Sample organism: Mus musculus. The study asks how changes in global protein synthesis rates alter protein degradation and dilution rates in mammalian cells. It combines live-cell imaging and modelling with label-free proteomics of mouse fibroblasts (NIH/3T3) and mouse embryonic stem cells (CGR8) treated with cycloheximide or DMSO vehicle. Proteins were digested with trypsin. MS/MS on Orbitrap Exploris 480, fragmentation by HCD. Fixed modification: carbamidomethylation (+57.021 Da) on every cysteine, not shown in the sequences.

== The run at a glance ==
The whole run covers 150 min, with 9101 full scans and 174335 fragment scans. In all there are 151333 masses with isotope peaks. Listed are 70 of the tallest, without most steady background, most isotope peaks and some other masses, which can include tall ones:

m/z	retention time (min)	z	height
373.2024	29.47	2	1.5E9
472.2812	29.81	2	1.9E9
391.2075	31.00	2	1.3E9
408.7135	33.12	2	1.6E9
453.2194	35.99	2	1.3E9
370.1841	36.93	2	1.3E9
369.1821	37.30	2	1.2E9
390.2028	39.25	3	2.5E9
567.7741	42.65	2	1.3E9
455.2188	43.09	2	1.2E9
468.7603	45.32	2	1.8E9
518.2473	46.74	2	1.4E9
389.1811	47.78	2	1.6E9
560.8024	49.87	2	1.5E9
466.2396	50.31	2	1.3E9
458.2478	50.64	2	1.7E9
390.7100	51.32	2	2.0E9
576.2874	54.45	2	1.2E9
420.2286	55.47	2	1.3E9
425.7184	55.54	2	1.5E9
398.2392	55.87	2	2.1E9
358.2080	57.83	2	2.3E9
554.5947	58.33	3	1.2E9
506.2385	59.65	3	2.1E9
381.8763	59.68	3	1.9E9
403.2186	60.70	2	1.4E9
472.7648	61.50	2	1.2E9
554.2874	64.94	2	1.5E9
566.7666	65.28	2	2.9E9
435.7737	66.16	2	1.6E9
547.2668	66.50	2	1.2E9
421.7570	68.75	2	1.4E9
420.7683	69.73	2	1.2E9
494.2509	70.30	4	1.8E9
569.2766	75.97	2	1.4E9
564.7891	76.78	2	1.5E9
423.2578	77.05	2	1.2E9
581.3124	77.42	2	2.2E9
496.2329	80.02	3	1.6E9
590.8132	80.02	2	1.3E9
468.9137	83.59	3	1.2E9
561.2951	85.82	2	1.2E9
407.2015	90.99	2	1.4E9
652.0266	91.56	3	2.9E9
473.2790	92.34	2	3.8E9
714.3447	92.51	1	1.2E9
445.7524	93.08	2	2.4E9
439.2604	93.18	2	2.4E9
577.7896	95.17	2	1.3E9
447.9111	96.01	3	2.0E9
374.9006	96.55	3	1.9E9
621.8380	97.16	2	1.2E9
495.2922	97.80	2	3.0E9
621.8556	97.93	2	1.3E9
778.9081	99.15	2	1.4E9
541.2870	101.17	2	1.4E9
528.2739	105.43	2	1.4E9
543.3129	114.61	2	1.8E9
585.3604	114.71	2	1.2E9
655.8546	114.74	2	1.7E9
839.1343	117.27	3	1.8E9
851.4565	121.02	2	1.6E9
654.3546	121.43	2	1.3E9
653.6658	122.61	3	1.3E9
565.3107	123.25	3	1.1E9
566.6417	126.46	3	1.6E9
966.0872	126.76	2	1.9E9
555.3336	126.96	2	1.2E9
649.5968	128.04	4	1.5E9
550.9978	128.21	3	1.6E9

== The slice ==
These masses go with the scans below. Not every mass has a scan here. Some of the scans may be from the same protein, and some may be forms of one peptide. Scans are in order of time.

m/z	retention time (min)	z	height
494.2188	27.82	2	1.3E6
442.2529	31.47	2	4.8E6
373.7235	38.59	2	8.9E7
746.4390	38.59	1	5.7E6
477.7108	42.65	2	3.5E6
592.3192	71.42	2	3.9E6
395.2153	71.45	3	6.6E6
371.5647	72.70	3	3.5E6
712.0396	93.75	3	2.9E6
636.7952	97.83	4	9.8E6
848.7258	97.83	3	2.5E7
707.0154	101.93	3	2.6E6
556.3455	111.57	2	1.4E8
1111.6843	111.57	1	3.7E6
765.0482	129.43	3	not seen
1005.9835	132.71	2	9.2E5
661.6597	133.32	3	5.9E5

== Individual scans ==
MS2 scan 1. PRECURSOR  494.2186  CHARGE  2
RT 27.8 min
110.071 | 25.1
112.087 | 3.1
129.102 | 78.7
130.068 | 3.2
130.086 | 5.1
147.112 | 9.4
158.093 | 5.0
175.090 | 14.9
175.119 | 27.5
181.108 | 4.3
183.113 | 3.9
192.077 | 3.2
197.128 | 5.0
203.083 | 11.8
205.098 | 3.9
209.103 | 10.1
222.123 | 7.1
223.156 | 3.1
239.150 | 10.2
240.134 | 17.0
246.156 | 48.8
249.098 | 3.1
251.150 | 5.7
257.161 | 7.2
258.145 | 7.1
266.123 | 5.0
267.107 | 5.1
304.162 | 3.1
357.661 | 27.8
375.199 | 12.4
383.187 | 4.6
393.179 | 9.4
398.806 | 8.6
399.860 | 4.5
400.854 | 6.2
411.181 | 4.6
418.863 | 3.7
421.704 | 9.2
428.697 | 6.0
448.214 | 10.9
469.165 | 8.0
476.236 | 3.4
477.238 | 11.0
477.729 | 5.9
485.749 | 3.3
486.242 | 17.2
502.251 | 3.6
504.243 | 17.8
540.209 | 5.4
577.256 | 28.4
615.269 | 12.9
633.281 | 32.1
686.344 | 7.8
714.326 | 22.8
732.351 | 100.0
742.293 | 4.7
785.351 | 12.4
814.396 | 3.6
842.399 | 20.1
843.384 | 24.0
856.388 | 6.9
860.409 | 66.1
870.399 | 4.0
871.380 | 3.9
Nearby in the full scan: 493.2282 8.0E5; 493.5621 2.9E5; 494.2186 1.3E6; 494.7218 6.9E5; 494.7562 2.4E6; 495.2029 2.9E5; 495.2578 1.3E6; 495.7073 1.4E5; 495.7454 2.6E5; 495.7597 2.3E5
Top candidate: MAAHESDAR
Match probability: 0.99
Other contenders: -
Protein: Eukaryotic translation initiation factor 3 subunit C (Eif3c, Q8R1B4)
Explained peaks:
110.071 | 25.1 "H immonium"
112.087 | 3.1 "R-NH3 immonium"
129.102 | 78.7 "unknown"
130.068 | 3.2 "unknown"
130.086 | 5.1 "unknown"
147.112 | 9.4 "unknown"
158.093 | 5.0 "y1-NH3"
175.090 | 14.9 "a2"
175.119 | 27.5 "y1"
181.108 | 4.3 "unknown"
183.113 | 3.9 "unknown"
192.077 | 3.2 "unknown"
197.128 | 5.0 "unknown"
203.083 | 11.8 "b2"
205.098 | 3.9 "unknown"
209.103 | 10.1 "unknown"
222.123 | 7.1 "unknown"
223.156 | 3.1 "unknown"
239.150 | 10.2 "unknown"
240.134 | 17.0 "unknown"
246.156 | 48.8 "y2"
249.098 | 3.1 "unknown"
251.150 | 5.7 "unknown"
257.161 | 7.2 "unknown"
258.145 | 7.1 "unknown"
266.123 | 5.0 "unknown"
267.107 | 5.1 "unknown"
304.162 | 3.1 "unknown"
357.661 | 27.8 "y6 2+"
375.199 | 12.4 "unknown"
383.187 | 4.6 "a4"
393.179 | 9.4 "y7 2+"
398.806 | 8.6 "unknown"
399.860 | 4.5 "unknown"
400.854 | 6.2 "unknown"
411.181 | 4.6 "b4"
418.863 | 3.7 "unknown"
421.704 | 9.2 "unknown"
428.697 | 6.0 "y8 2+"
448.214 | 10.9 "y4"
469.165 | 8.0 "int. HESD"
476.236 | 3.4 "unknown"
477.238 | 11.0 "unknown"
477.729 | 5.9 "unknown"
485.749 | 3.3 "unknown"
486.242 | 17.2 "unknown"
502.251 | 3.6 "unknown"
504.243 | 17.8 "unknown"
540.209 | 5.4 "unknown"
577.256 | 28.4 "y5"
615.269 | 12.9 "unknown"
633.281 | 32.1 "unknown"
686.344 | 7.8 "unknown"
714.326 | 22.8 "unknown"
732.351 | 100.0 "unknown"
742.293 | 4.7 "unknown"
785.351 | 12.4 "y7"
814.396 | 3.6 "unknown"
842.399 | 20.1 "unknown"
843.384 | 24.0 "unknown"
856.388 | 6.9 "y8"
860.409 | 66.1 "unknown"
870.399 | 4.0 "unknown"
871.380 | 3.9 "unknown"

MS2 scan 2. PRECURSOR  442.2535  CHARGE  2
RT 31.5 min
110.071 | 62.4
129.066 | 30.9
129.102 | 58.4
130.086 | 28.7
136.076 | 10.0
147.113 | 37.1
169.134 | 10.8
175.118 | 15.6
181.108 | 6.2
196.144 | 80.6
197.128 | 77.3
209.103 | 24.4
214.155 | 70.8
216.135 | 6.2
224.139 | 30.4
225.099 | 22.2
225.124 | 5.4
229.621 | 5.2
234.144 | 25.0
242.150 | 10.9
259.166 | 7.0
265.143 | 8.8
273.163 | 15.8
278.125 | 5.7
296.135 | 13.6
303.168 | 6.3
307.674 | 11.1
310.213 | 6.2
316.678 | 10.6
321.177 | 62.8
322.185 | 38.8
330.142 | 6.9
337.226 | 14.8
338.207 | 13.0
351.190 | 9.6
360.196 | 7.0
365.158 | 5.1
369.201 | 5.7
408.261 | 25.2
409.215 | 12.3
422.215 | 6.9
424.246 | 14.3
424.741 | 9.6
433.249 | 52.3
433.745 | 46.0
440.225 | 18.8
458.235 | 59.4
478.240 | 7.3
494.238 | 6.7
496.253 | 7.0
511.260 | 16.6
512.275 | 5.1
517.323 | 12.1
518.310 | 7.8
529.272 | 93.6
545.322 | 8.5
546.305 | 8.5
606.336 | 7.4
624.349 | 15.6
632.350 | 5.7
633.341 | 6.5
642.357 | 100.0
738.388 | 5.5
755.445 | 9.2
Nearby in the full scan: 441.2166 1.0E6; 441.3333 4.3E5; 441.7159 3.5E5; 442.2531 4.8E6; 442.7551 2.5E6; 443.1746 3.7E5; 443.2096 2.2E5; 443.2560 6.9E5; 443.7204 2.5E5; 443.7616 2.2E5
Top candidate: QIIAHSSK
Match probability: 0.99
Other contenders: -
Protein: Rab3 GTPase-activating protein catalytic subunit (Rab3gap1, Q80UJ7)
Explained peaks:
110.071 | 62.4 "H immonium"
129.066 | 30.9 "unknown"
129.102 | 58.4 "y1-H2O"
130.086 | 28.7 "y1-NH3"
136.076 | 10.0 "unknown"
147.113 | 37.1 "y1"
169.134 | 10.8 "unknown"
175.118 | 15.6 "unknown"
181.108 | 6.2 "int. AH-CO"
196.144 | 80.6 "unknown"
197.128 | 77.3 "unknown"
209.103 | 24.4 "int. AH"
214.155 | 70.8 "a2"
216.135 | 6.2 "y2-H2O"
224.139 | 30.4 "b2-H2O"
225.099 | 22.2 "int. HS"
225.124 | 5.4 "b2-NH3"
229.621 | 5.2 "y4 2+"
234.144 | 25.0 "y2"
242.150 | 10.9 "b2"
259.166 | 7.0 "unknown"
265.143 | 8.8 "y5 2+"
273.163 | 15.8 "b5-H2O 2+"
278.125 | 5.7 "int. AHS-H2O"
296.135 | 13.6 "int. AHS"
303.168 | 6.3 "y3-H2O"
307.674 | 11.1 "unknown"
310.213 | 6.2 "unknown"
316.678 | 10.6 "b6-H2O 2+"
321.177 | 62.8 "y3"
322.185 | 38.8 "int. IAH"
330.142 | 6.9 "unknown"
337.226 | 14.8 "b3-H2O"
338.207 | 13.0 "b3-NH3"
351.190 | 9.6 "unknown"
360.196 | 7.0 "b7-H2O 2+"
365.158 | 5.1 "unknown"
369.201 | 5.7 "b7 2+"
408.261 | 25.2 "b4-H2O"
409.215 | 12.3 "unknown"
422.215 | 6.9 "unknown"
424.246 | 14.3 "unknown"
424.741 | 9.6 "unknown"
433.249 | 52.3 "p-H2O 2+"
433.745 | 46.0 "unknown"
440.225 | 18.8 "y4-H2O"
458.235 | 59.4 "y4"
478.240 | 7.3 "unknown"
494.238 | 6.7 "unknown"
496.253 | 7.0 "unknown"
511.260 | 16.6 "y5-H2O"
512.275 | 5.1 "unknown"
517.323 | 12.1 "unknown"
518.310 | 7.8 "unknown"
529.272 | 93.6 "y5"
545.322 | 8.5 "b5-H2O"
546.305 | 8.5 "b5-NH3"
606.336 | 7.4 "unknown"
624.349 | 15.6 "y6-H2O"
632.350 | 5.7 "b6-H2O"
633.341 | 6.5 "b6-NH3"
642.357 | 100.0 "y6"
738.388 | 5.5 "unknown"
755.445 | 9.2 "y7"

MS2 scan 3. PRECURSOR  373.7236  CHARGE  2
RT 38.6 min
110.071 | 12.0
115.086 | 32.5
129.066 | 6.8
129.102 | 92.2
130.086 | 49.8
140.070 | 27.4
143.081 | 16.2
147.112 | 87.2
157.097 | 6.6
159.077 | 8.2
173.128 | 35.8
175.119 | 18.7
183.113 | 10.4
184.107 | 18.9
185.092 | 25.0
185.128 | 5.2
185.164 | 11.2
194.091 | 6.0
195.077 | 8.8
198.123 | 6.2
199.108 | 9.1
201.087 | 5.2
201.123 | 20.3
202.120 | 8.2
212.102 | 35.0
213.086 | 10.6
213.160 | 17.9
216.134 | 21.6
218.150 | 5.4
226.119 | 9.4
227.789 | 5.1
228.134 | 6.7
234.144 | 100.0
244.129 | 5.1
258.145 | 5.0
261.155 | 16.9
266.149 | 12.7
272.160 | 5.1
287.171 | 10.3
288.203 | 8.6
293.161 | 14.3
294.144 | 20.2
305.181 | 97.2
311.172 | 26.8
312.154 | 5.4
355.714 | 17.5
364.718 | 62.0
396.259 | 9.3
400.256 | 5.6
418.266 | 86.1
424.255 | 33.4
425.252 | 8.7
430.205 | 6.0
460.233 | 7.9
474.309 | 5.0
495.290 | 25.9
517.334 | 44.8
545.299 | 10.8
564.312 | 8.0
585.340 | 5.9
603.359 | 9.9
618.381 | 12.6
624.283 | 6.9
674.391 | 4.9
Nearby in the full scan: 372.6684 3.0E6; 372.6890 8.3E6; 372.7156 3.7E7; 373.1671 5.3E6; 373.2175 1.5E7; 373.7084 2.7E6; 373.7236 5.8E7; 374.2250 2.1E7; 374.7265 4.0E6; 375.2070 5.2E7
Top candidate: QTVLASK
Match probability: 0.99
Other contenders: -
Protein: Eukaryotic translation initiation factor 3 subunit C (Eif3c, Q8R1B4)
Explained peaks:
110.071 | 12.0 "unknown"
115.086 | 32.5 "unknown"
129.066 | 6.8 "unknown"
129.102 | 92.2 "y1-H2O"
130.086 | 49.8 "y1-NH3"
140.070 | 27.4 "unknown"
143.081 | 16.2 "unknown"
147.112 | 87.2 "y1"
157.097 | 6.6 "unknown"
159.077 | 8.2 "int. AS"
173.128 | 35.8 "unknown"
175.119 | 18.7 "unknown"
183.113 | 10.4 "unknown"
184.107 | 18.9 "unknown"
185.092 | 25.0 "unknown"
185.128 | 5.2 "int. LA"
185.164 | 11.2 "int. VL-CO"
194.091 | 6.0 "unknown"
195.077 | 8.8 "unknown"
198.123 | 6.2 "unknown"
199.108 | 9.1 "unknown"
201.087 | 5.2 "unknown"
201.123 | 20.3 "y4-NH3 2+"
202.120 | 8.2 "a2"
212.102 | 35.0 "b2-H2O"
213.086 | 10.6 "b2-NH3"
213.160 | 17.9 "int. VL"
216.134 | 21.6 "y2-H2O"
218.150 | 5.4 "unknown"
226.119 | 9.4 "unknown"
227.789 | 5.1 "unknown"
228.134 | 6.7 "unknown"
234.144 | 100.0 "y2"
244.129 | 5.1 "unknown"
258.145 | 5.0 "unknown"
261.155 | 16.9 "unknown"
266.149 | 12.7 "unknown"
272.160 | 5.1 "int. LAS"
287.171 | 10.3 "y3-H2O"
288.203 | 8.6 "unknown"
293.161 | 14.3 "unknown"
294.144 | 20.2 "unknown"
305.181 | 97.2 "y3"
311.172 | 26.8 "b3-H2O"
312.154 | 5.4 "b3-NH3"
355.714 | 17.5 "unknown"
364.718 | 62.0 "p-H2O 2+"
396.259 | 9.3 "unknown"
400.256 | 5.6 "y4-H2O"
418.266 | 86.1 "y4"
424.255 | 33.4 "b4-H2O"
425.252 | 8.7 "unknown"
430.205 | 6.0 "unknown"
460.233 | 7.9 "unknown"
474.309 | 5.0 "unknown"
495.290 | 25.9 "b5-H2O"
517.334 | 44.8 "y5"
545.299 | 10.8 "unknown"
564.312 | 8.0 "unknown"
585.340 | 5.9 "unknown"
603.359 | 9.9 "unknown"
618.381 | 12.6 "y6"
624.283 | 6.9 "unknown"
674.391 | 4.9 "unknown"

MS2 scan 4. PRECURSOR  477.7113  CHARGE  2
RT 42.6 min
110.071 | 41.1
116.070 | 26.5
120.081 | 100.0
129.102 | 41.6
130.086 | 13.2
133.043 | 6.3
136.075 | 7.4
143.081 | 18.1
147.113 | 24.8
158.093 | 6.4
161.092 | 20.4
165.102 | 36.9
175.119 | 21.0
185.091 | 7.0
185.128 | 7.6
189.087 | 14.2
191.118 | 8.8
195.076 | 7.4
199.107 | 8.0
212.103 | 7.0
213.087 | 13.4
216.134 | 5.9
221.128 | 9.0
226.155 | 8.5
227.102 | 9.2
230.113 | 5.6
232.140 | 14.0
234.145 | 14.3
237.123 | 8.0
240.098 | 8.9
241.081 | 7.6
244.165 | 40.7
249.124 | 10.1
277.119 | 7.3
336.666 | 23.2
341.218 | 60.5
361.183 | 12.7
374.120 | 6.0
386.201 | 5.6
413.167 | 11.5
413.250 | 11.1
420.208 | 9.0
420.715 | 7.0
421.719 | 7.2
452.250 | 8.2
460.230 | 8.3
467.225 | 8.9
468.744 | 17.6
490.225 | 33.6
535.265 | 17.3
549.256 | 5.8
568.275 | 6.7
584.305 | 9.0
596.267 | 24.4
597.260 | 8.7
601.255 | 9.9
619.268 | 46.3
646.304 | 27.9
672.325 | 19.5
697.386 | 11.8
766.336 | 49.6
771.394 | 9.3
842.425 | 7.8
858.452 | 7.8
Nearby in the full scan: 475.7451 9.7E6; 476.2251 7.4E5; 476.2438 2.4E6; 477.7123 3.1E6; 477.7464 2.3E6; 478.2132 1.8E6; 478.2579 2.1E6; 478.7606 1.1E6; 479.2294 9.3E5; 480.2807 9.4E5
Top candidate: STFEEEGR
Match probability: 0.99
Other contenders: -
Protein: Rab3 GTPase-activating protein catalytic subunit (Rab3gap1, Q80UJ7)
Explained peaks:
110.071 | 41.1 "unknown"
116.070 | 26.5 "unknown"
120.081 | 100.0 "F immonium"
129.102 | 41.6 "unknown"
130.086 | 13.2 "unknown"
133.043 | 6.3 "unknown"
136.075 | 7.4 "unknown"
143.081 | 18.1 "unknown"
147.113 | 24.8 "unknown"
158.093 | 6.4 "y1-NH3"
161.092 | 20.4 "a2"
165.102 | 36.9 "unknown"
175.119 | 21.0 "y1"
185.091 | 7.0 "unknown"
185.128 | 7.6 "unknown"
189.087 | 14.2 "b2"
191.118 | 8.8 "unknown"
195.076 | 7.4 "unknown"
199.107 | 8.0 "unknown"
212.103 | 7.0 "unknown"
213.087 | 13.4 "unknown"
216.134 | 5.9 "unknown"
221.128 | 9.0 "unknown"
226.155 | 8.5 "unknown"
227.102 | 9.2 "unknown"
230.113 | 5.6 "unknown"
232.140 | 14.0 "y2"
234.145 | 14.3 "unknown"
237.123 | 8.0 "unknown"
240.098 | 8.9 "unknown"
241.081 | 7.6 "unknown"
244.165 | 40.7 "unknown"
249.124 | 10.1 "unknown"
277.119 | 7.3 "unknown"
336.666 | 23.2 "unknown"
341.218 | 60.5 "unknown"
361.183 | 12.7 "y3"
374.120 | 6.0 "unknown"
386.201 | 5.6 "unknown"
413.167 | 11.5 "unknown"
413.250 | 11.1 "unknown"
420.208 | 9.0 "unknown"
420.715 | 7.0 "unknown"
421.719 | 7.2 "unknown"
452.250 | 8.2 "unknown"
460.230 | 8.3 "unknown"
467.225 | 8.9 "unknown"
468.744 | 17.6 "unknown"
490.225 | 33.6 "y4"
535.265 | 17.3 "unknown"
549.256 | 5.8 "unknown"
568.275 | 6.7 "unknown"
584.305 | 9.0 "unknown"
596.267 | 24.4 "unknown"
597.260 | 8.7 "unknown"
601.255 | 9.9 "y5-H2O"
619.268 | 46.3 "y5"
646.304 | 27.9 "unknown"
672.325 | 19.5 "unknown"
697.386 | 11.8 "unknown"
766.336 | 49.6 "y6"
771.394 | 9.3 "unknown"
842.425 | 7.8 "unknown"
858.452 | 7.8 "unknown"
Another precursor seems to contribute: IAVHCTVR (2+, m/z 478.26): b2 185.128, y4 535.265, y5 672.325, y6 771.394, y7 842.425

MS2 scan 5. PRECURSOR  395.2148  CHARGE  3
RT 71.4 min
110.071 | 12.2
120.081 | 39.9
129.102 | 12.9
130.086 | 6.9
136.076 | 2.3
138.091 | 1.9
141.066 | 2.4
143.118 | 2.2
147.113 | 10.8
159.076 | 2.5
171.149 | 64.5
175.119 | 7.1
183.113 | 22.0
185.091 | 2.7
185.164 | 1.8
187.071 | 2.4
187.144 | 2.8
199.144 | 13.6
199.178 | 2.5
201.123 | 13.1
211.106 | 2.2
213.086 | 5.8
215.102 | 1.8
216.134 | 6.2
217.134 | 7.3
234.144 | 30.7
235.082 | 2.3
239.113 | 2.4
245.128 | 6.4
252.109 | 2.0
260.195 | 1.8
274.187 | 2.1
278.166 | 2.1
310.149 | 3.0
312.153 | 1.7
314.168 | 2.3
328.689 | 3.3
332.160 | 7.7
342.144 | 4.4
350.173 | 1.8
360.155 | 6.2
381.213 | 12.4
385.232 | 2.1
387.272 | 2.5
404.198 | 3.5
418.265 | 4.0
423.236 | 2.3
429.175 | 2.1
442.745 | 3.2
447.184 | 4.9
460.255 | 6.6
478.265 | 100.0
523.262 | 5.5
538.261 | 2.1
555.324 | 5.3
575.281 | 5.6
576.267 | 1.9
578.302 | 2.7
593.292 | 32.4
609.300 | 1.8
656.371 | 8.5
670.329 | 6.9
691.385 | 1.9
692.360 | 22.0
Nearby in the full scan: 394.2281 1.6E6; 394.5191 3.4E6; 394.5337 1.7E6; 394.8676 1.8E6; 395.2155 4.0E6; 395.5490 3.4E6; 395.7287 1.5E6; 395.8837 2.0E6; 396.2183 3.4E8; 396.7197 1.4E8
Top candidate: EVADITHALSK
Match probability: 0.99
Other contenders: -
Protein: Rab3 GTPase-activating protein catalytic subunit (Rab3gap1, Q80UJ7)
Explained peaks:
110.071 | 12.2 "H immonium"
120.081 | 39.9 "unknown"
129.102 | 12.9 "y1-H2O"
130.086 | 6.9 "y1-NH3"
136.076 | 2.3 "unknown"
138.091 | 1.9 "unknown"
141.066 | 2.4 "unknown"
143.118 | 2.2 "unknown"
147.113 | 10.8 "y1"
159.076 | 2.5 "unknown"
171.149 | 64.5 "unknown"
175.119 | 7.1 "unknown"
183.113 | 22.0 "unknown"
185.091 | 2.7 "unknown"
185.164 | 1.8 "unknown"
187.071 | 2.4 "unknown"
187.144 | 2.8 "unknown"
199.144 | 13.6 "unknown"
199.178 | 2.5 "unknown"
201.123 | 13.1 "a2"
211.106 | 2.2 "b2-H2O"
213.086 | 5.8 "unknown"
215.102 | 1.8 "unknown"
216.134 | 6.2 "y2-H2O"
217.134 | 7.3 "unknown"
234.144 | 30.7 "y2"
235.082 | 2.3 "unknown"
239.113 | 2.4 "unknown"
245.128 | 6.4 "unknown"
252.109 | 2.0 "unknown"
260.195 | 1.8 "unknown"
274.187 | 2.1 "unknown"
278.166 | 2.1 "y5 2+"
310.149 | 3.0 "int. THA"
312.153 | 1.7 "unknown"
314.168 | 2.3 "unknown"
328.689 | 3.3 "y6 2+"
332.160 | 7.7 "unknown"
342.144 | 4.4 "unknown"
350.173 | 1.8 "unknown"
360.155 | 6.2 "unknown"
381.213 | 12.4 "unknown"
385.232 | 2.1 "y7 2+"
387.272 | 2.5 "unknown"
404.198 | 3.5 "unknown"
418.265 | 4.0 "y4"
423.236 | 2.3 "int. ITHA"
429.175 | 2.1 "unknown"
442.745 | 3.2 "y8 2+"
447.184 | 4.9 "unknown"
460.255 | 6.6 "unknown"
478.265 | 100.0 "y9 2+"
523.262 | 5.5 "unknown"
538.261 | 2.1 "unknown"
555.324 | 5.3 "y5"
575.281 | 5.6 "unknown"
576.267 | 1.9 "unknown"
578.302 | 2.7 "unknown"
593.292 | 32.4 "unknown"
609.300 | 1.8 "unknown"
656.371 | 8.5 "y6"
670.329 | 6.9 "unknown"
691.385 | 1.9 "unknown"
692.360 | 22.0 "unknown"

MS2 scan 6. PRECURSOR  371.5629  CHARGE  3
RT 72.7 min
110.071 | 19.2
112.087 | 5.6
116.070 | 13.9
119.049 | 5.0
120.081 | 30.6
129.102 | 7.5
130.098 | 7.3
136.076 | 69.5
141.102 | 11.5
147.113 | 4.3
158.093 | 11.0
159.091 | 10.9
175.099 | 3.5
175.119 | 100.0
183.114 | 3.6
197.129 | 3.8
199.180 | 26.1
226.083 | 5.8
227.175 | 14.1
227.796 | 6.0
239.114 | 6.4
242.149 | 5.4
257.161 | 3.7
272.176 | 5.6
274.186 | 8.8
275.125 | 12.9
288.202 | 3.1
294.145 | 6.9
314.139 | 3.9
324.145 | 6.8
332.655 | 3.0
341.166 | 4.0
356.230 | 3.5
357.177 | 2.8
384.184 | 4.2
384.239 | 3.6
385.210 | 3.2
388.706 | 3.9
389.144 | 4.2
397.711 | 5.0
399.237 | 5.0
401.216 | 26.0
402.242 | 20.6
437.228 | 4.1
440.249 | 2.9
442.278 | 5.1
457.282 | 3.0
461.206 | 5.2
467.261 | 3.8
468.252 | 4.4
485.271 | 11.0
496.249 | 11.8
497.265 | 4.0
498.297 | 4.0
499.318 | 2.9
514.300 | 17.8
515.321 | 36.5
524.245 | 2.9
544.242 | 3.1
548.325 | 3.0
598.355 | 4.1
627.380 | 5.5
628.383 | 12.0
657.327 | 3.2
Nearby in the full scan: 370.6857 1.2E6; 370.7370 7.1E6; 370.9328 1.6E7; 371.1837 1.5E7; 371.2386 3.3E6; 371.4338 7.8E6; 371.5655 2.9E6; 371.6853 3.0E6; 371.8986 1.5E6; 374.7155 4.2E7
Top candidate: KLNEILQVR
Match probability: 0.99
Other contenders: -
Protein: Eukaryotic translation initiation factor 3 subunit C (Eif3c, Q8R1B4)
Explained peaks:
110.071 | 19.2 "unknown"
112.087 | 5.6 "R-NH3 immonium"
116.070 | 13.9 "unknown"
119.049 | 5.0 "unknown"
120.081 | 30.6 "unknown"
129.102 | 7.5 "unknown"
130.098 | 7.3 "unknown"
136.076 | 69.5 "unknown"
141.102 | 11.5 "unknown"
147.113 | 4.3 "unknown"
158.093 | 11.0 "y1-NH3"
159.091 | 10.9 "unknown"
175.099 | 3.5 "unknown"
175.119 | 100.0 "y1"
183.114 | 3.6 "unknown"
197.129 | 3.8 "unknown"
199.180 | 26.1 "unknown"
226.083 | 5.8 "unknown"
227.175 | 14.1 "unknown"
227.796 | 6.0 "unknown"
239.114 | 6.4 "unknown"
242.149 | 5.4 "unknown"
257.161 | 3.7 "y2-NH3"
272.176 | 5.6 "unknown"
274.186 | 8.8 "y2"
275.125 | 12.9 "unknown"
288.202 | 3.1 "unknown"
294.145 | 6.9 "unknown"
314.139 | 3.9 "unknown"
324.145 | 6.8 "unknown"
332.655 | 3.0 "unknown"
341.166 | 4.0 "unknown"
356.230 | 3.5 "b3"
357.177 | 2.8 "int. LNE"
384.184 | 4.2 "unknown"
384.239 | 3.6 "unknown"
385.210 | 3.2 "unknown"
388.706 | 3.9 "unknown"
389.144 | 4.2 "unknown"
397.711 | 5.0 "unknown"
399.237 | 5.0 "unknown"
401.216 | 26.0 "unknown"
402.242 | 20.6 "y3"
437.228 | 4.1 "unknown"
440.249 | 2.9 "unknown"
442.278 | 5.1 "unknown"
457.282 | 3.0 "unknown"
461.206 | 5.2 "unknown"
467.261 | 3.8 "b4-H2O"
468.252 | 4.4 "b4-NH3"
485.271 | 11.0 "b4"
496.249 | 11.8 "unknown"
497.265 | 4.0 "unknown"
498.297 | 4.0 "y4-NH3"
499.318 | 2.9 "unknown"
514.300 | 17.8 "unknown"
515.321 | 36.5 "y4"
524.245 | 2.9 "unknown"
544.242 | 3.1 "unknown"
548.325 | 3.0 "unknown"
598.355 | 4.1 "b5"
627.380 | 5.5 "unknown"
628.383 | 12.0 "unknown"
657.327 | 3.2 "unknown"

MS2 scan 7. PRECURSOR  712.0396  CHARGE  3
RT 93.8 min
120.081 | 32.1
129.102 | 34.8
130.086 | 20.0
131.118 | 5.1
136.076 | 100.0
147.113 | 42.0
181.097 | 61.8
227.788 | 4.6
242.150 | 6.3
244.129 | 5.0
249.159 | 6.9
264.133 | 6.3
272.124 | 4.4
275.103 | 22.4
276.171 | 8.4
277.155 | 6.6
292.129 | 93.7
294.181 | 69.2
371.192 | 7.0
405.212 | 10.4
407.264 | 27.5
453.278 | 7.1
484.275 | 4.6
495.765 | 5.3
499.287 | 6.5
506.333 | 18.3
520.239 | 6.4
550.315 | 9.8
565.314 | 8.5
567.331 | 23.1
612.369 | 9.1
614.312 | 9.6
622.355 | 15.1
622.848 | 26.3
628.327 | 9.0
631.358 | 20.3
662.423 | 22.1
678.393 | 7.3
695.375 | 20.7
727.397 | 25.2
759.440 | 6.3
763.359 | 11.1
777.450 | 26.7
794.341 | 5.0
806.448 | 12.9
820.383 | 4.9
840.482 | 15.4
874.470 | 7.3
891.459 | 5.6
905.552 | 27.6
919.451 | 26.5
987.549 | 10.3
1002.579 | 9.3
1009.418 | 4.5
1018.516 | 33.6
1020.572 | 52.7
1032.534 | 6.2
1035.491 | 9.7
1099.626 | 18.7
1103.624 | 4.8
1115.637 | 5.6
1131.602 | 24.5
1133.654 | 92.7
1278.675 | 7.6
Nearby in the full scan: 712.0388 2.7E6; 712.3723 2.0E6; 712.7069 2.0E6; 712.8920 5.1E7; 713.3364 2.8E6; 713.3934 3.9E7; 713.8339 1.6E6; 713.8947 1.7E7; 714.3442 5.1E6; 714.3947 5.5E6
Top candidate: LQDNIQHADPPVQILYNR
Match probability: 0.80
Other contenders: other 0.20
Protein: Eukaryotic translation initiation factor 3 subunit C (Eif3c, Q8R1B4), if the peptide is right
Explained peaks:
120.081 | 32.1 "unknown"
129.102 | 34.8 "unknown"
130.086 | 20.0 "unknown"
131.118 | 5.1 "unknown"
136.076 | 100.0 "Y immonium"
147.113 | 42.0 "unknown"
181.097 | 61.8 "unknown"
227.788 | 4.6 "unknown"
242.150 | 6.3 "b2"
244.129 | 5.0 "unknown"
249.159 | 6.9 "unknown"
264.133 | 6.3 "unknown"
272.124 | 4.4 "unknown"
275.103 | 22.4 "unknown"
276.171 | 8.4 "unknown"
277.155 | 6.6 "unknown"
292.129 | 93.7 "unknown"
294.181 | 69.2 "unknown"
371.192 | 7.0 "unknown"
405.212 | 10.4 "unknown"
407.264 | 27.5 "unknown"
453.278 | 7.1 "unknown"
484.275 | 4.6 "unknown"
495.765 | 5.3 "unknown"
499.287 | 6.5 "unknown"
506.333 | 18.3 "unknown"
520.239 | 6.4 "unknown"
550.315 | 9.8 "y9 2+"
565.314 | 8.5 "y4"
567.331 | 23.1 "unknown"
612.369 | 9.1 "unknown"
614.312 | 9.6 "unknown"
622.355 | 15.1 "unknown"
622.848 | 26.3 "unknown"
628.327 | 9.0 "unknown"
631.358 | 20.3 "unknown"
662.423 | 22.1 "unknown"
678.393 | 7.3 "y5"
695.375 | 20.7 "unknown"
727.397 | 25.2 "unknown"
759.440 | 6.3 "unknown"
763.359 | 11.1 "unknown"
777.450 | 26.7 "unknown"
794.341 | 5.0 "unknown"
806.448 | 12.9 "y6"
820.383 | 4.9 "unknown"
840.482 | 15.4 "unknown"
874.470 | 7.3 "unknown"
891.459 | 5.6 "unknown"
905.552 | 27.6 "unknown"
919.451 | 26.5 "unknown"
987.549 | 10.3 "unknown"
1002.579 | 9.3 "y8"
1009.418 | 4.5 "unknown"
1018.516 | 33.6 "unknown"
1020.572 | 52.7 "unknown"
1032.534 | 6.2 "unknown"
1035.491 | 9.7 "b9"
1099.626 | 18.7 "y9"
1103.624 | 4.8 "unknown"
1115.637 | 5.6 "unknown"
1131.602 | 24.5 "unknown"
1133.654 | 92.7 "unknown"
1278.675 | 7.6 "unknown"

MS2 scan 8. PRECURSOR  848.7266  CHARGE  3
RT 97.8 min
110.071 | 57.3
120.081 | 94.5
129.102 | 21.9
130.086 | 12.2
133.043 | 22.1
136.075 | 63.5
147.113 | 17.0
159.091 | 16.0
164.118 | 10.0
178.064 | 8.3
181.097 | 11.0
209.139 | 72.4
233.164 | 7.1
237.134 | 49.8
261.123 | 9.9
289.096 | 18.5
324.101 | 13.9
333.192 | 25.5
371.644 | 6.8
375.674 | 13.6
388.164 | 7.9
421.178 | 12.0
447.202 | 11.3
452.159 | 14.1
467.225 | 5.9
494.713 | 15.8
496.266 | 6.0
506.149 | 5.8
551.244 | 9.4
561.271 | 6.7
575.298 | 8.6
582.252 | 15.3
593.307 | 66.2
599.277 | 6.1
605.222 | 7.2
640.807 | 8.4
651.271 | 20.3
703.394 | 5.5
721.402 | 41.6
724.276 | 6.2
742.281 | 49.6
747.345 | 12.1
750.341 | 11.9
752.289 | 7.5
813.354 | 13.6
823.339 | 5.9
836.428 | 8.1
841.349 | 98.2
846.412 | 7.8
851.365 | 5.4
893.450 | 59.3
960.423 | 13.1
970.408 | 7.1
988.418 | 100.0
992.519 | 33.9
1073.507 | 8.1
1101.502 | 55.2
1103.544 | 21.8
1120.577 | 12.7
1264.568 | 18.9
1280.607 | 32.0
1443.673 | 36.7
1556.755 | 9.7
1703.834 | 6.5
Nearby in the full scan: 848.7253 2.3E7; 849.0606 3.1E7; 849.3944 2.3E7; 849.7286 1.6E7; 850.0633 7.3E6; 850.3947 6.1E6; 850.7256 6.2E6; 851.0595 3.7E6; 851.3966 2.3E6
Top candidate: HVTEDCVFIYCQVGDKPYWK
Match probability: 0.99
Other contenders: -
Protein: Thioredoxin domain-containing protein 17 (Txndc17, Q9CQM5)
Explained peaks:
110.071 | 57.3 "H immonium"
120.081 | 94.5 "F immonium"
129.102 | 21.9 "y1-H2O"
130.086 | 12.2 "y1-NH3"
133.043 | 22.1 "C(cam) immonium"
136.075 | 63.5 "Y immonium"
147.113 | 17.0 "y1"
159.091 | 16.0 "W immonium"
164.118 | 10.0 "unknown"
178.064 | 8.3 "unknown"
181.097 | 11.0 "unknown"
209.139 | 72.4 "a2"
233.164 | 7.1 "unknown"
237.134 | 49.8 "b2"
261.123 | 9.9 "int. PY"
289.096 | 18.5 "int. CQ"
324.101 | 13.9 "int. YC"
333.192 | 25.5 "y2"
371.644 | 6.8 "b6 2+"
375.674 | 13.6 "unknown"
388.164 | 7.9 "int. CQV"
421.178 | 12.0 "b7 2+"
447.202 | 11.3 "int. PYW"
452.159 | 14.1 "int. YCQ"
467.225 | 5.9 "b4"
494.713 | 15.8 "b8 2+"
496.266 | 6.0 "unknown"
506.149 | 5.8 "unknown"
551.244 | 9.4 "unknown"
561.271 | 6.7 "unknown"
575.298 | 8.6 "y4-H2O"
582.252 | 15.3 "b5"
593.307 | 66.2 "y4"
599.277 | 6.1 "unknown"
605.222 | 7.2 "unknown"
640.807 | 8.4 "y10 2+"
651.271 | 20.3 "unknown"
703.394 | 5.5 "unknown"
721.402 | 41.6 "y5"
724.276 | 6.2 "b6-H2O"
742.281 | 49.6 "b6"
747.345 | 12.1 "unknown"
750.341 | 11.9 "unknown"
752.289 | 7.5 "unknown"
813.354 | 13.6 "a7"
823.339 | 5.9 "b7-H2O"
836.428 | 8.1 "y6"
841.349 | 98.2 "b7"
846.412 | 7.8 "unknown"
851.365 | 5.4 "unknown"
893.450 | 59.3 "y7"
960.423 | 13.1 "a8"
970.408 | 7.1 "b8-H2O"
988.418 | 100.0 "b8"
992.519 | 33.9 "y8"
1073.507 | 8.1 "a9"
1101.502 | 55.2 "b9"
1103.544 | 21.8 "y9-NH3"
1120.577 | 12.7 "y9"
1264.568 | 18.9 "b10"
1280.607 | 32.0 "y10"
1443.673 | 36.7 "y11"
1556.755 | 9.7 "y12"
1703.834 | 6.5 "y13"

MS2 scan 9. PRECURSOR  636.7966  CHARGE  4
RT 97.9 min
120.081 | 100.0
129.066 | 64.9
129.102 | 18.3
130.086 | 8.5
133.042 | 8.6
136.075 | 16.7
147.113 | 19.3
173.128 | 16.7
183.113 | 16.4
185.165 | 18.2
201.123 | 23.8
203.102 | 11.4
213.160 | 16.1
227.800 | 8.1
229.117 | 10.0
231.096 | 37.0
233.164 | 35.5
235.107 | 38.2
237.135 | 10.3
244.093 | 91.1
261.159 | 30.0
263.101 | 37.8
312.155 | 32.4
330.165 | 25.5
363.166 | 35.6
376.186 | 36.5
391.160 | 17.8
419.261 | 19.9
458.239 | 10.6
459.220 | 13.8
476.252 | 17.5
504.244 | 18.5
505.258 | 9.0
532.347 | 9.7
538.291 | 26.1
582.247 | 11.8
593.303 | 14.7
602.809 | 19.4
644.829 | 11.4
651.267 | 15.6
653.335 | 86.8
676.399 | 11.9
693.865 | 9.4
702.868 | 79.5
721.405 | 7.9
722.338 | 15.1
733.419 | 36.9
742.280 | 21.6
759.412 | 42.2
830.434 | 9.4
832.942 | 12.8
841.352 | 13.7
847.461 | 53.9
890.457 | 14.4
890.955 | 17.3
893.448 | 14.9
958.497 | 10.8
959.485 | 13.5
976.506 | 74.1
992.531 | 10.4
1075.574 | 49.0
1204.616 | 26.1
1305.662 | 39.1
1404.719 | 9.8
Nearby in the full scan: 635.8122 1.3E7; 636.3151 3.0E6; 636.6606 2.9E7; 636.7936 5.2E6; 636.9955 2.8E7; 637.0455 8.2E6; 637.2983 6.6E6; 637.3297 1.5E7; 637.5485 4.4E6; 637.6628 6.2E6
The same neutral mass as scan 8, in a different charge state and at about the same time. Recurring here: that scan's b5, b6, b7, y1, y4, y5, y7 and y8.
Top candidate: HVTEDCVFIYCQVGDKPYWK
Match probability: 0.99
Other contenders: -
Protein: Thioredoxin domain-containing protein 17 (Txndc17, Q9CQM5)
Explained peaks:
120.081 | 100.0 "F immonium"
129.066 | 64.9 "unknown"
129.102 | 18.3 "y1-H2O"
130.086 | 8.5 "y1-NH3"
133.042 | 8.6 "C(cam) immonium"
136.075 | 16.7 "Y immonium"
147.113 | 19.3 "y1"
173.128 | 16.7 "unknown"
183.113 | 16.4 "unknown"
185.165 | 18.2 "unknown"
201.123 | 23.8 "unknown"
203.102 | 11.4 "unknown"
213.160 | 16.1 "unknown"
227.800 | 8.1 "unknown"
229.117 | 10.0 "unknown"
231.096 | 37.0 "unknown"
233.164 | 35.5 "unknown"
235.107 | 38.2 "unknown"
237.135 | 10.3 "b2"
244.093 | 91.1 "unknown"
261.159 | 30.0 "unknown"
263.101 | 37.8 "unknown"
312.155 | 32.4 "unknown"
330.165 | 25.5 "unknown"
363.166 | 35.6 "unknown"
376.186 | 36.5 "unknown"
391.160 | 17.8 "unknown"
419.261 | 19.9 "unknown"
458.239 | 10.6 "unknown"
459.220 | 13.8 "unknown"
476.252 | 17.5 "unknown"
504.244 | 18.5 "unknown"
505.258 | 9.0 "unknown"
532.347 | 9.7 "unknown"
538.291 | 26.1 "unknown"
582.247 | 11.8 "b5"
593.303 | 14.7 "y4"
602.809 | 19.4 "unknown"
644.829 | 11.4 "unknown"
651.267 | 15.6 "unknown"
653.335 | 86.8 "unknown"
676.399 | 11.9 "unknown"
693.865 | 9.4 "unknown"
702.868 | 79.5 "unknown"
721.405 | 7.9 "y5"
722.338 | 15.1 "y11 2+"
733.419 | 36.9 "unknown"
742.280 | 21.6 "b6"
759.412 | 42.2 "unknown"
830.434 | 9.4 "unknown"
832.942 | 12.8 "unknown"
841.352 | 13.7 "b7"
847.461 | 53.9 "unknown"
890.457 | 14.4 "unknown"
890.955 | 17.3 "unknown"
893.448 | 14.9 "y7"
958.497 | 10.8 "unknown"
959.485 | 13.5 "unknown"
976.506 | 74.1 "unknown"
992.531 | 10.4 "y8"
1075.574 | 49.0 "unknown"
1204.616 | 26.1 "unknown"
1305.662 | 39.1 "unknown"
1404.719 | 9.8 "unknown"

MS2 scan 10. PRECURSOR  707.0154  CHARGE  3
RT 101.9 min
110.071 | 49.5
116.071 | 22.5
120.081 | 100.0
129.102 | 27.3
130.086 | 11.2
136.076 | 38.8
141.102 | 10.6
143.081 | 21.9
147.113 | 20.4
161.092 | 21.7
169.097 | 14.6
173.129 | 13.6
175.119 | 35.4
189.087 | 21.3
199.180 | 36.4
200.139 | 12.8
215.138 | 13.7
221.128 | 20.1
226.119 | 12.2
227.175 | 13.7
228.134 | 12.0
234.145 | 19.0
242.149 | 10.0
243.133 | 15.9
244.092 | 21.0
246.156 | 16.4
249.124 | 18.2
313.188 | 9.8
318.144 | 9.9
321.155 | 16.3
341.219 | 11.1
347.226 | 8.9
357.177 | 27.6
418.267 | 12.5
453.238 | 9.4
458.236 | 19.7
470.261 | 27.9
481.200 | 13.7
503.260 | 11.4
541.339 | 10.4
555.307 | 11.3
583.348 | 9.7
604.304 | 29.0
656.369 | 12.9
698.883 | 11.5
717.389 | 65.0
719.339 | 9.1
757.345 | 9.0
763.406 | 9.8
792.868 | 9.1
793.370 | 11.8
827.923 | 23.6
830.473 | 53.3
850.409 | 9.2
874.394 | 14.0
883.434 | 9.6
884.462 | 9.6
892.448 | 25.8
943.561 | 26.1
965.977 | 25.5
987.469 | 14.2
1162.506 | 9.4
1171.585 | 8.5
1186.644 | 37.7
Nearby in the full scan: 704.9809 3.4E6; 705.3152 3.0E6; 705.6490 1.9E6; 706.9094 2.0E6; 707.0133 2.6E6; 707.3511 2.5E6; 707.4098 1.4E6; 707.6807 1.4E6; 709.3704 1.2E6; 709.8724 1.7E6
Against scan 5, this peptide measures about 935.40 Da heavier. Recurring here: that scan's y1, y2, y4 and y6.
Top candidate: STFEEEGREVADITHALSK
Match probability: 0.99
Other contenders: -
Protein: Rab3 GTPase-activating protein catalytic subunit (Rab3gap1, Q80UJ7)
Explained peaks:
110.071 | 49.5 "H immonium"
116.071 | 22.5 "unknown"
120.081 | 100.0 "F immonium"
129.102 | 27.3 "y1-H2O"
130.086 | 11.2 "y1-NH3"
136.076 | 38.8 "unknown"
141.102 | 10.6 "unknown"
143.081 | 21.9 "unknown"
147.113 | 20.4 "y1"
161.092 | 21.7 "a2"
169.097 | 14.6 "unknown"
173.129 | 13.6 "unknown"
175.119 | 35.4 "unknown"
189.087 | 21.3 "b2"
199.180 | 36.4 "unknown"
200.139 | 12.8 "unknown"
215.138 | 13.7 "unknown"
221.128 | 20.1 "unknown"
226.119 | 12.2 "unknown"
227.175 | 13.7 "unknown"
228.134 | 12.0 "unknown"
234.145 | 19.0 "y2"
242.149 | 10.0 "unknown"
243.133 | 15.9 "unknown"
244.092 | 21.0 "unknown"
246.156 | 16.4 "unknown"
249.124 | 18.2 "unknown"
313.188 | 9.8 "unknown"
318.144 | 9.9 "b3-H2O"
321.155 | 16.3 "unknown"
341.219 | 11.1 "unknown"
347.226 | 8.9 "y3"
357.177 | 27.6 "unknown"
418.267 | 12.5 "y4"
453.238 | 9.4 "unknown"
458.236 | 19.7 "unknown"
470.261 | 27.9 "unknown"
481.200 | 13.7 "unknown"
503.260 | 11.4 "unknown"
541.339 | 10.4 "unknown"
555.307 | 11.3 "unknown"
583.348 | 9.7 "unknown"
604.304 | 29.0 "unknown"
656.369 | 12.9 "y6"
698.883 | 11.5 "y13 2+"
717.389 | 65.0 "unknown"
719.339 | 9.1 "unknown"
757.345 | 9.0 "unknown"
763.406 | 9.8 "y14 2+"
792.868 | 9.1 "unknown"
793.370 | 11.8 "unknown"
827.923 | 23.6 "y15 2+"
830.473 | 53.3 "unknown"
850.409 | 9.2 "unknown"
874.394 | 14.0 "unknown"
883.434 | 9.6 "y16-H2O 2+"
884.462 | 9.6 "unknown"
892.448 | 25.8 "y16 2+"
943.561 | 26.1 "unknown"
965.977 | 25.5 "y17 2+"
987.469 | 14.2 "unknown"
1162.506 | 9.4 "unknown"
1171.585 | 8.5 "unknown"
1186.644 | 37.7 "unknown"
Another precursor seems to contribute: IINELILTAQER (2+, m/z 706.91): y1 175.119, b2 227.175, b3 341.219, b4 470.261, y4 503.260, b5 583.348, y5 604.304, y6 717.389, y7 830.473, y8 943.561, y10 1186.644

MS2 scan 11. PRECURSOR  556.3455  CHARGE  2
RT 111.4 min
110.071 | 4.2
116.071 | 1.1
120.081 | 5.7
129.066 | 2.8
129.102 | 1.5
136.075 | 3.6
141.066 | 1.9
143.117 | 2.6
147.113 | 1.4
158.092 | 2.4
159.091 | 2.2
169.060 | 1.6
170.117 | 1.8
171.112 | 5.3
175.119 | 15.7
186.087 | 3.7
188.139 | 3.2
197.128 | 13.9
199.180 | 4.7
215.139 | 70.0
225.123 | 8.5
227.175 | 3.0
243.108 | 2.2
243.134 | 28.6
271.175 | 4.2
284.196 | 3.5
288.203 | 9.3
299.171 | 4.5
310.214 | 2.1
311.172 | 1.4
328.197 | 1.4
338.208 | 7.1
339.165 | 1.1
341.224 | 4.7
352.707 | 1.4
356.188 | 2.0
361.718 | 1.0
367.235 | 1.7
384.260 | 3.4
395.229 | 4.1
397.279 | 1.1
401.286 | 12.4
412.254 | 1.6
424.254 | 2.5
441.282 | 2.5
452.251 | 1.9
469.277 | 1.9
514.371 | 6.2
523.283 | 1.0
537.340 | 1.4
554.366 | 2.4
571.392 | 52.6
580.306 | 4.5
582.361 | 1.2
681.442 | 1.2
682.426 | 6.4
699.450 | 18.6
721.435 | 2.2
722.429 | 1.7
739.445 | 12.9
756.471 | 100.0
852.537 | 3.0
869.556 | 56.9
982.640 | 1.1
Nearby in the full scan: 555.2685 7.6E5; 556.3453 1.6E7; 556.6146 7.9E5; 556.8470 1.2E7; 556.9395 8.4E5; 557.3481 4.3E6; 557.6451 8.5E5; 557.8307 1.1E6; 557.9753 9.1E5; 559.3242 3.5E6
Top candidate: ELLGQGLLLR
Match probability: 0.99
Other contenders: -
Protein: Eukaryotic translation initiation factor 3 subunit C (Eif3c, Q8R1B4)
Explained peaks:
110.071 | 4.2 "unknown"
116.071 | 1.1 "unknown"
120.081 | 5.7 "unknown"
129.066 | 2.8 "unknown"
129.102 | 1.5 "unknown"
136.075 | 3.6 "unknown"
141.066 | 1.9 "unknown"
143.117 | 2.6 "int. LG-CO"
147.113 | 1.4 "unknown"
158.092 | 2.4 "y1-NH3"
159.091 | 2.2 "unknown"
169.060 | 1.6 "unknown"
170.117 | 1.8 "unknown"
171.112 | 5.3 "int. LG"
175.119 | 15.7 "y1"
186.087 | 3.7 "int. GQ"
188.139 | 3.2 "unknown"
197.128 | 13.9 "unknown"
199.180 | 4.7 "int. LL-CO"
215.139 | 70.0 "a2"
225.123 | 8.5 "b2-H2O"
227.175 | 3.0 "int. LL"
243.108 | 2.2 "int. GQG"
243.134 | 28.6 "b2"
271.175 | 4.2 "y2-NH3"
284.196 | 3.5 "int. LLG"
288.203 | 9.3 "y2"
299.171 | 4.5 "int. LGQ"
310.214 | 2.1 "unknown"
311.172 | 1.4 "unknown"
328.197 | 1.4 "unknown"
338.208 | 7.1 "b3-H2O"
339.165 | 1.1 "unknown"
341.224 | 4.7 "unknown"
352.707 | 1.4 "unknown"
356.188 | 2.0 "unknown"
361.718 | 1.0 "unknown"
367.235 | 1.7 "unknown"
384.260 | 3.4 "y3-NH3"
395.229 | 4.1 "b4-H2O"
397.279 | 1.1 "int. GLLL"
401.286 | 12.4 "y3"
412.254 | 1.6 "int. LLGQ"
424.254 | 2.5 "unknown"
441.282 | 2.5 "unknown"
452.251 | 1.9 "unknown"
469.277 | 1.9 "unknown"
514.371 | 6.2 "y4"
523.283 | 1.0 "b5-H2O"
537.340 | 1.4 "unknown"
554.366 | 2.4 "y5-NH3"
571.392 | 52.6 "y5"
580.306 | 4.5 "b6-H2O"
582.361 | 1.2 "unknown"
681.442 | 1.2 "unknown"
682.426 | 6.4 "y6-NH3"
699.450 | 18.6 "y6"
721.435 | 2.2 "unknown"
722.429 | 1.7 "unknown"
739.445 | 12.9 "y7-NH3"
756.471 | 100.0 "y7"
852.537 | 3.0 "y8-NH3"
869.556 | 56.9 "y8"
982.640 | 1.1 "y9"

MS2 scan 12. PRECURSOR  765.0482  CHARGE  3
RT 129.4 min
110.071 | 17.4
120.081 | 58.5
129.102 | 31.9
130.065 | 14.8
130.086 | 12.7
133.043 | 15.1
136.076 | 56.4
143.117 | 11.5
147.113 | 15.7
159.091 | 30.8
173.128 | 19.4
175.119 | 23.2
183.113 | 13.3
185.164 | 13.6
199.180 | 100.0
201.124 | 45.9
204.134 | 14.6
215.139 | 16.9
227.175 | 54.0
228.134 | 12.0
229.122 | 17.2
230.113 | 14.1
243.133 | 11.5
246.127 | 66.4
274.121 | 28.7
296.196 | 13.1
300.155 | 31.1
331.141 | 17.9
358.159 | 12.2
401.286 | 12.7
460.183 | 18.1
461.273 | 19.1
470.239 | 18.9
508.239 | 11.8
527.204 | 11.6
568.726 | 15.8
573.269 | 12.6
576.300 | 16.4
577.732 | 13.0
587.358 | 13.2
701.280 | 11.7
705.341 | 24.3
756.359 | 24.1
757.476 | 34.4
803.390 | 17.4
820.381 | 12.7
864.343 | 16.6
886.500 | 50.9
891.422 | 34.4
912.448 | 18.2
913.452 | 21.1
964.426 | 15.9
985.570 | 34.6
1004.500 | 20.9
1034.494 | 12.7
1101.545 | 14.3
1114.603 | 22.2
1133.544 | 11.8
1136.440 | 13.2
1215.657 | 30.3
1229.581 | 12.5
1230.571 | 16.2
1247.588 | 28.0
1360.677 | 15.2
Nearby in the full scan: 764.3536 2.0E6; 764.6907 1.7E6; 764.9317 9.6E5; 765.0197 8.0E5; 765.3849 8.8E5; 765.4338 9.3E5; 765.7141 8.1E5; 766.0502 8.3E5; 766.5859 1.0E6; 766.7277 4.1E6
Top candidate: ILADLEDYLNELWEDKEGK
Match probability: 0.99
Other contenders: -
Protein: Eukaryotic translation initiation factor 3 subunit C (Eif3c, Q8R1B4)
Explained peaks:
110.071 | 17.4 "unknown"
120.081 | 58.5 "unknown"
129.102 | 31.9 "y1-H2O"
130.065 | 14.8 "unknown"
130.086 | 12.7 "y1-NH3"
133.043 | 15.1 "unknown"
136.076 | 56.4 "Y immonium"
143.117 | 11.5 "unknown"
147.113 | 15.7 "y1"
159.091 | 30.8 "W immonium"
173.128 | 19.4 "unknown"
175.119 | 23.2 "unknown"
183.113 | 13.3 "unknown"
185.164 | 13.6 "unknown"
199.180 | 100.0 "a2"
201.124 | 45.9 "unknown"
204.134 | 14.6 "y2"
215.139 | 16.9 "unknown"
227.175 | 54.0 "b2"
228.134 | 12.0 "unknown"
229.122 | 17.2 "unknown"
230.113 | 14.1 "unknown"
243.133 | 11.5 "unknown"
246.127 | 66.4 "unknown"
274.121 | 28.7 "unknown"
296.196 | 13.1 "unknown"
300.155 | 31.1 "int. LAD"
331.141 | 17.9 "unknown"
358.159 | 12.2 "int. DLE"
401.286 | 12.7 "unknown"
460.183 | 18.1 "unknown"
461.273 | 19.1 "y4"
470.239 | 18.9 "unknown"
508.239 | 11.8 "unknown"
527.204 | 11.6 "unknown"
568.726 | 15.8 "unknown"
573.269 | 12.6 "unknown"
576.300 | 16.4 "y5"
577.732 | 13.0 "unknown"
587.358 | 13.2 "unknown"
701.280 | 11.7 "unknown"
705.341 | 24.3 "y6"
756.359 | 24.1 "unknown"
757.476 | 34.4 "unknown"
803.390 | 17.4 "unknown"
820.381 | 12.7 "unknown"
864.343 | 16.6 "unknown"
886.500 | 50.9 "unknown"
891.422 | 34.4 "y7"
912.448 | 18.2 "unknown"
913.452 | 21.1 "unknown"
964.426 | 15.9 "unknown"
985.570 | 34.6 "unknown"
1004.500 | 20.9 "y8"
1034.494 | 12.7 "unknown"
1101.545 | 14.3 "unknown"
1114.603 | 22.2 "unknown"
1133.544 | 11.8 "y9"
1136.440 | 13.2 "unknown"
1215.657 | 30.3 "unknown"
1229.581 | 12.5 "y10-H2O"
1230.571 | 16.2 "y10-NH3"
1247.588 | 28.0 "y10"
1360.677 | 15.2 "y11"

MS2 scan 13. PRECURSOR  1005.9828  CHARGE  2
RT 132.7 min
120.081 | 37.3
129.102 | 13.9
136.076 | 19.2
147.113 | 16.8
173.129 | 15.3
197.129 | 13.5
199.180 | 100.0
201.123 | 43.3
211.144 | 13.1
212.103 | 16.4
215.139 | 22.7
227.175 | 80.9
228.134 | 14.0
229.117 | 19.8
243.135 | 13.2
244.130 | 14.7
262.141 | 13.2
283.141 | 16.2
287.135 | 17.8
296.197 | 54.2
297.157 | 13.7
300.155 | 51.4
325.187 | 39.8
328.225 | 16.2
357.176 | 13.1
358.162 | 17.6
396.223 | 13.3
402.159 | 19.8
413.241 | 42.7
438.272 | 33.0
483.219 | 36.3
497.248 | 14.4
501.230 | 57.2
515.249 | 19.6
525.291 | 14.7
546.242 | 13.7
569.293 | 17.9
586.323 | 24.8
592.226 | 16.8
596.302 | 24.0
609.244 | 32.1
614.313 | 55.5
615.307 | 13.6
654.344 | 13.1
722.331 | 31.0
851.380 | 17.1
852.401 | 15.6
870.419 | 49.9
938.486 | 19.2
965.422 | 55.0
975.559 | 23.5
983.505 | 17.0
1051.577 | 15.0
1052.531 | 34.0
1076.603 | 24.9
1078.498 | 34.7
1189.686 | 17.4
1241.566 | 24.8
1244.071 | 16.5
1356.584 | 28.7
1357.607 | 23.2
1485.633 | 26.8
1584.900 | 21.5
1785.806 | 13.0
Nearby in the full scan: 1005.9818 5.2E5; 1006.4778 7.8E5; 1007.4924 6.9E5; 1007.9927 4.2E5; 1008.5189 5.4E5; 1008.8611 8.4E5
Relative to scan 12, the neutral mass is about 282.17 Da lighter. The peaks in common include that scan's b2 and y1. Moved by the same mass: that scan's y7 to 609.244 (y4 here), y8 to 722.331 (y5 here), y9 to 851.380 (y6 here), y10 to 965.422 (y7 here), y11 to 1078.498 (y8 here).
Top candidate: ILADLEDYLNELW(+31.99)EDK
Match probability: 0.90
Other contenders: -
Protein: Eukaryotic translation initiation factor 3 subunit C (Eif3c, Q8R1B4)
Explained peaks:
120.081 | 37.3 "unknown"
129.102 | 13.9 "y1-H2O"
136.076 | 19.2 "Y immonium"
147.113 | 16.8 "y1"
173.129 | 15.3 "unknown"
197.129 | 13.5 "unknown"
199.180 | 100.0 "a2"
201.123 | 43.3 "unknown"
211.144 | 13.1 "unknown"
212.103 | 16.4 "unknown"
215.139 | 22.7 "unknown"
227.175 | 80.9 "b2"
228.134 | 14.0 "unknown"
229.117 | 19.8 "unknown"
243.135 | 13.2 "unknown"
244.130 | 14.7 "y2-H2O"
262.141 | 13.2 "y2"
283.141 | 16.2 "unknown"
287.135 | 17.8 "unknown"
296.197 | 54.2 "unknown"
297.157 | 13.7 "unknown"
300.155 | 51.4 "int. LAD"
325.187 | 39.8 "unknown"
328.225 | 16.2 "unknown"
357.176 | 13.1 "int. LNE"
358.162 | 17.6 "int. DLE"
396.223 | 13.3 "unknown"
402.159 | 19.8 "unknown"
413.241 | 42.7 "b4"
438.272 | 33.0 "unknown"
483.219 | 36.3 "unknown"
497.248 | 14.4 "unknown"
501.230 | 57.2 "unknown"
515.249 | 19.6 "unknown"
525.291 | 14.7 "unknown"
546.242 | 13.7 "unknown"
569.293 | 17.9 "unknown"
586.323 | 24.8 "unknown"
592.226 | 16.8 "y4-NH3"
596.302 | 24.0 "unknown"
609.244 | 32.1 "y4"
614.313 | 55.5 "unknown"
615.307 | 13.6 "unknown"
654.344 | 13.1 "unknown"
722.331 | 31.0 "y5"
851.380 | 17.1 "y6"
852.401 | 15.6 "unknown"
870.419 | 49.9 "unknown"
938.486 | 19.2 "unknown"
965.422 | 55.0 "y7"
975.559 | 23.5 "unknown"
983.505 | 17.0 "unknown"
1051.577 | 15.0 "unknown"
1052.531 | 34.0 "unknown"
1076.603 | 24.9 "unknown"
1078.498 | 34.7 "y8"
1189.686 | 17.4 "unknown"
1241.566 | 24.8 "y9"
1244.071 | 16.5 "unknown"
1356.584 | 28.7 "y10"
1357.607 | 23.2 "unknown"
1485.633 | 26.8 "y11"
1584.900 | 21.5 "unknown"
1785.806 | 13.0 "unknown"

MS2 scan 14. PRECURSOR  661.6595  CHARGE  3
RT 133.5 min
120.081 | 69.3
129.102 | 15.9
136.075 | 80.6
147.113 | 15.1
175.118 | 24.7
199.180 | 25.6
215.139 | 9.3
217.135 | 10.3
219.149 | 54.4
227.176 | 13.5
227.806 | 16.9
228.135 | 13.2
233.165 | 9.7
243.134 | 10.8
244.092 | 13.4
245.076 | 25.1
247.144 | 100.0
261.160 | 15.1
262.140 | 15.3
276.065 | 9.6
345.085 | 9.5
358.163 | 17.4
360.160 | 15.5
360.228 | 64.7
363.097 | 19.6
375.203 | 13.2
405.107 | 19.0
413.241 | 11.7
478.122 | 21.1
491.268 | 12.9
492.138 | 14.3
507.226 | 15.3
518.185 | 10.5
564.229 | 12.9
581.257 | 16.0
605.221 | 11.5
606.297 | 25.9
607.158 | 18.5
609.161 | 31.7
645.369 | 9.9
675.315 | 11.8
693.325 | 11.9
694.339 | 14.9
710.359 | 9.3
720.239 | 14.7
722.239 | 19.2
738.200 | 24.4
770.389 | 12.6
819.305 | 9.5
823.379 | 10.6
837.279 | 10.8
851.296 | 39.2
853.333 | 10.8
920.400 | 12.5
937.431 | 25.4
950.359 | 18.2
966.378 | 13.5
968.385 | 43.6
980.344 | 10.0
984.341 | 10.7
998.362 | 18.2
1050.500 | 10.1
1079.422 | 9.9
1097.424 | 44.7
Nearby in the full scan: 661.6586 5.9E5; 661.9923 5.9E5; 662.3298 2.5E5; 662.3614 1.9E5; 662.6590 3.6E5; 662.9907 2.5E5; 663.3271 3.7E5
Relative to scan 13, the neutral mass is about 27.99 Da lighter. Shared peaks include that scan's b2, b4, y1 and y2. Shifted by that mass: that scan's y4 to 581.257, y5 to 694.339, y6 to 823.379, y7 to 937.431, y8 to 1050.500.
Top candidate: ILADLEDYLNELW(+3.99)EDK
Match probability: 0.90
Other contenders: -
Protein: Eukaryotic translation initiation factor 3 subunit C (Eif3c, Q8R1B4)
Explained peaks:
120.081 | 69.3 "unknown"
129.102 | 15.9 "y1-H2O"
136.075 | 80.6 "Y immonium"
147.113 | 15.1 "y1"
175.118 | 24.7 "unknown"
199.180 | 25.6 "a2"
215.139 | 9.3 "unknown"
217.135 | 10.3 "unknown"
219.149 | 54.4 "unknown"
227.176 | 13.5 "b2"
227.806 | 16.9 "unknown"
228.135 | 13.2 "unknown"
233.165 | 9.7 "unknown"
243.134 | 10.8 "unknown"
244.092 | 13.4 "unknown"
245.076 | 25.1 "unknown"
247.144 | 100.0 "unknown"
261.160 | 15.1 "unknown"
262.140 | 15.3 "y2"
276.065 | 9.6 "unknown"
345.085 | 9.5 "unknown"
358.163 | 17.4 "int. DLE"
360.160 | 15.5 "unknown"
360.228 | 64.7 "unknown"
363.097 | 19.6 "unknown"
375.203 | 13.2 "unknown"
405.107 | 19.0 "unknown"
413.241 | 11.7 "b4"
478.122 | 21.1 "unknown"
491.268 | 12.9 "unknown"
492.138 | 14.3 "unknown"
507.226 | 15.3 "unknown"
518.185 | 10.5 "unknown"
564.229 | 12.9 "y4-NH3"
581.257 | 16.0 "y4"
605.221 | 11.5 "unknown"
606.297 | 25.9 "unknown"
607.158 | 18.5 "unknown"
609.161 | 31.7 "unknown"
645.369 | 9.9 "unknown"
675.315 | 11.8 "unknown"
693.325 | 11.9 "unknown"
694.339 | 14.9 "y5"
710.359 | 9.3 "unknown"
720.239 | 14.7 "unknown"
722.239 | 19.2 "unknown"
738.200 | 24.4 "unknown"
770.389 | 12.6 "b7"
819.305 | 9.5 "unknown"
823.379 | 10.6 "y6"
837.279 | 10.8 "unknown"
851.296 | 39.2 "unknown"
853.333 | 10.8 "unknown"
920.400 | 12.5 "y7-NH3"
937.431 | 25.4 "y7"
950.359 | 18.2 "unknown"
966.378 | 13.5 "unknown"
968.385 | 43.6 "unknown"
980.344 | 10.0 "unknown"
984.341 | 10.7 "unknown"
998.362 | 18.2 "unknown"
1050.500 | 10.1 "y8"
1079.422 | 9.9 "unknown"
1097.424 | 44.7 "unknown"

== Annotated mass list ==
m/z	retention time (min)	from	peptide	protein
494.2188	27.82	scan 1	MAAHESDAR	Eif3c
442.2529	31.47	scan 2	QIIAHSSK	Rab3gap1
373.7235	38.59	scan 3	QTVLASK	Eif3c
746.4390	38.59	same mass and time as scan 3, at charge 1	QTVLASK	Eif3c
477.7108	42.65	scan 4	STFEEEGR	Rab3gap1
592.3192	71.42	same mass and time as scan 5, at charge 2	EVADITHALSK	Rab3gap1
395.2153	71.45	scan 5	EVADITHALSK	Rab3gap1
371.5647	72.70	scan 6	KLNEILQVR	Eif3c
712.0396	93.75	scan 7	LQDNIQHADPPVQILYNR (uncertain)	Eif3c, if the peptide is right
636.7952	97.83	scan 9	HVTEDCVFIYCQVGDKPYWK	Txndc17
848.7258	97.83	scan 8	HVTEDCVFIYCQVGDKPYWK	Txndc17
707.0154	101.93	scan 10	STFEEEGREVADITHALSK	Rab3gap1
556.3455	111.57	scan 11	ELLGQGLLLR	Eif3c
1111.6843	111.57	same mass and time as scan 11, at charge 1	ELLGQGLLLR	Eif3c
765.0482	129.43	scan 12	ILADLEDYLNELWEDKEGK	Eif3c
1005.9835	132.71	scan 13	ILADLEDYLNELW(+31.99)EDK	Eif3c
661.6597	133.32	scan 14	ILADLEDYLNELW(+3.99)EDK	Eif3c

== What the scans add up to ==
- Scans 1, 3, 6, 11, 12, 13 and 14: 6 peptides of Eukaryotic translation initiation factor 3 subunit C (Eif3c, Q8R1B4). These scans cover residues 109-127, 247-253, 330-338, 642-651 and 696-704 of its 911 residues. Scan 7 may belong here too.
- Scans 2, 4, 5 and 10: 4 peptides of Rab3 GTPase-activating protein catalytic subunit (Rab3gap1, Q80UJ7). These scans cover residues 348-366 and 810-817 of its 981 residues.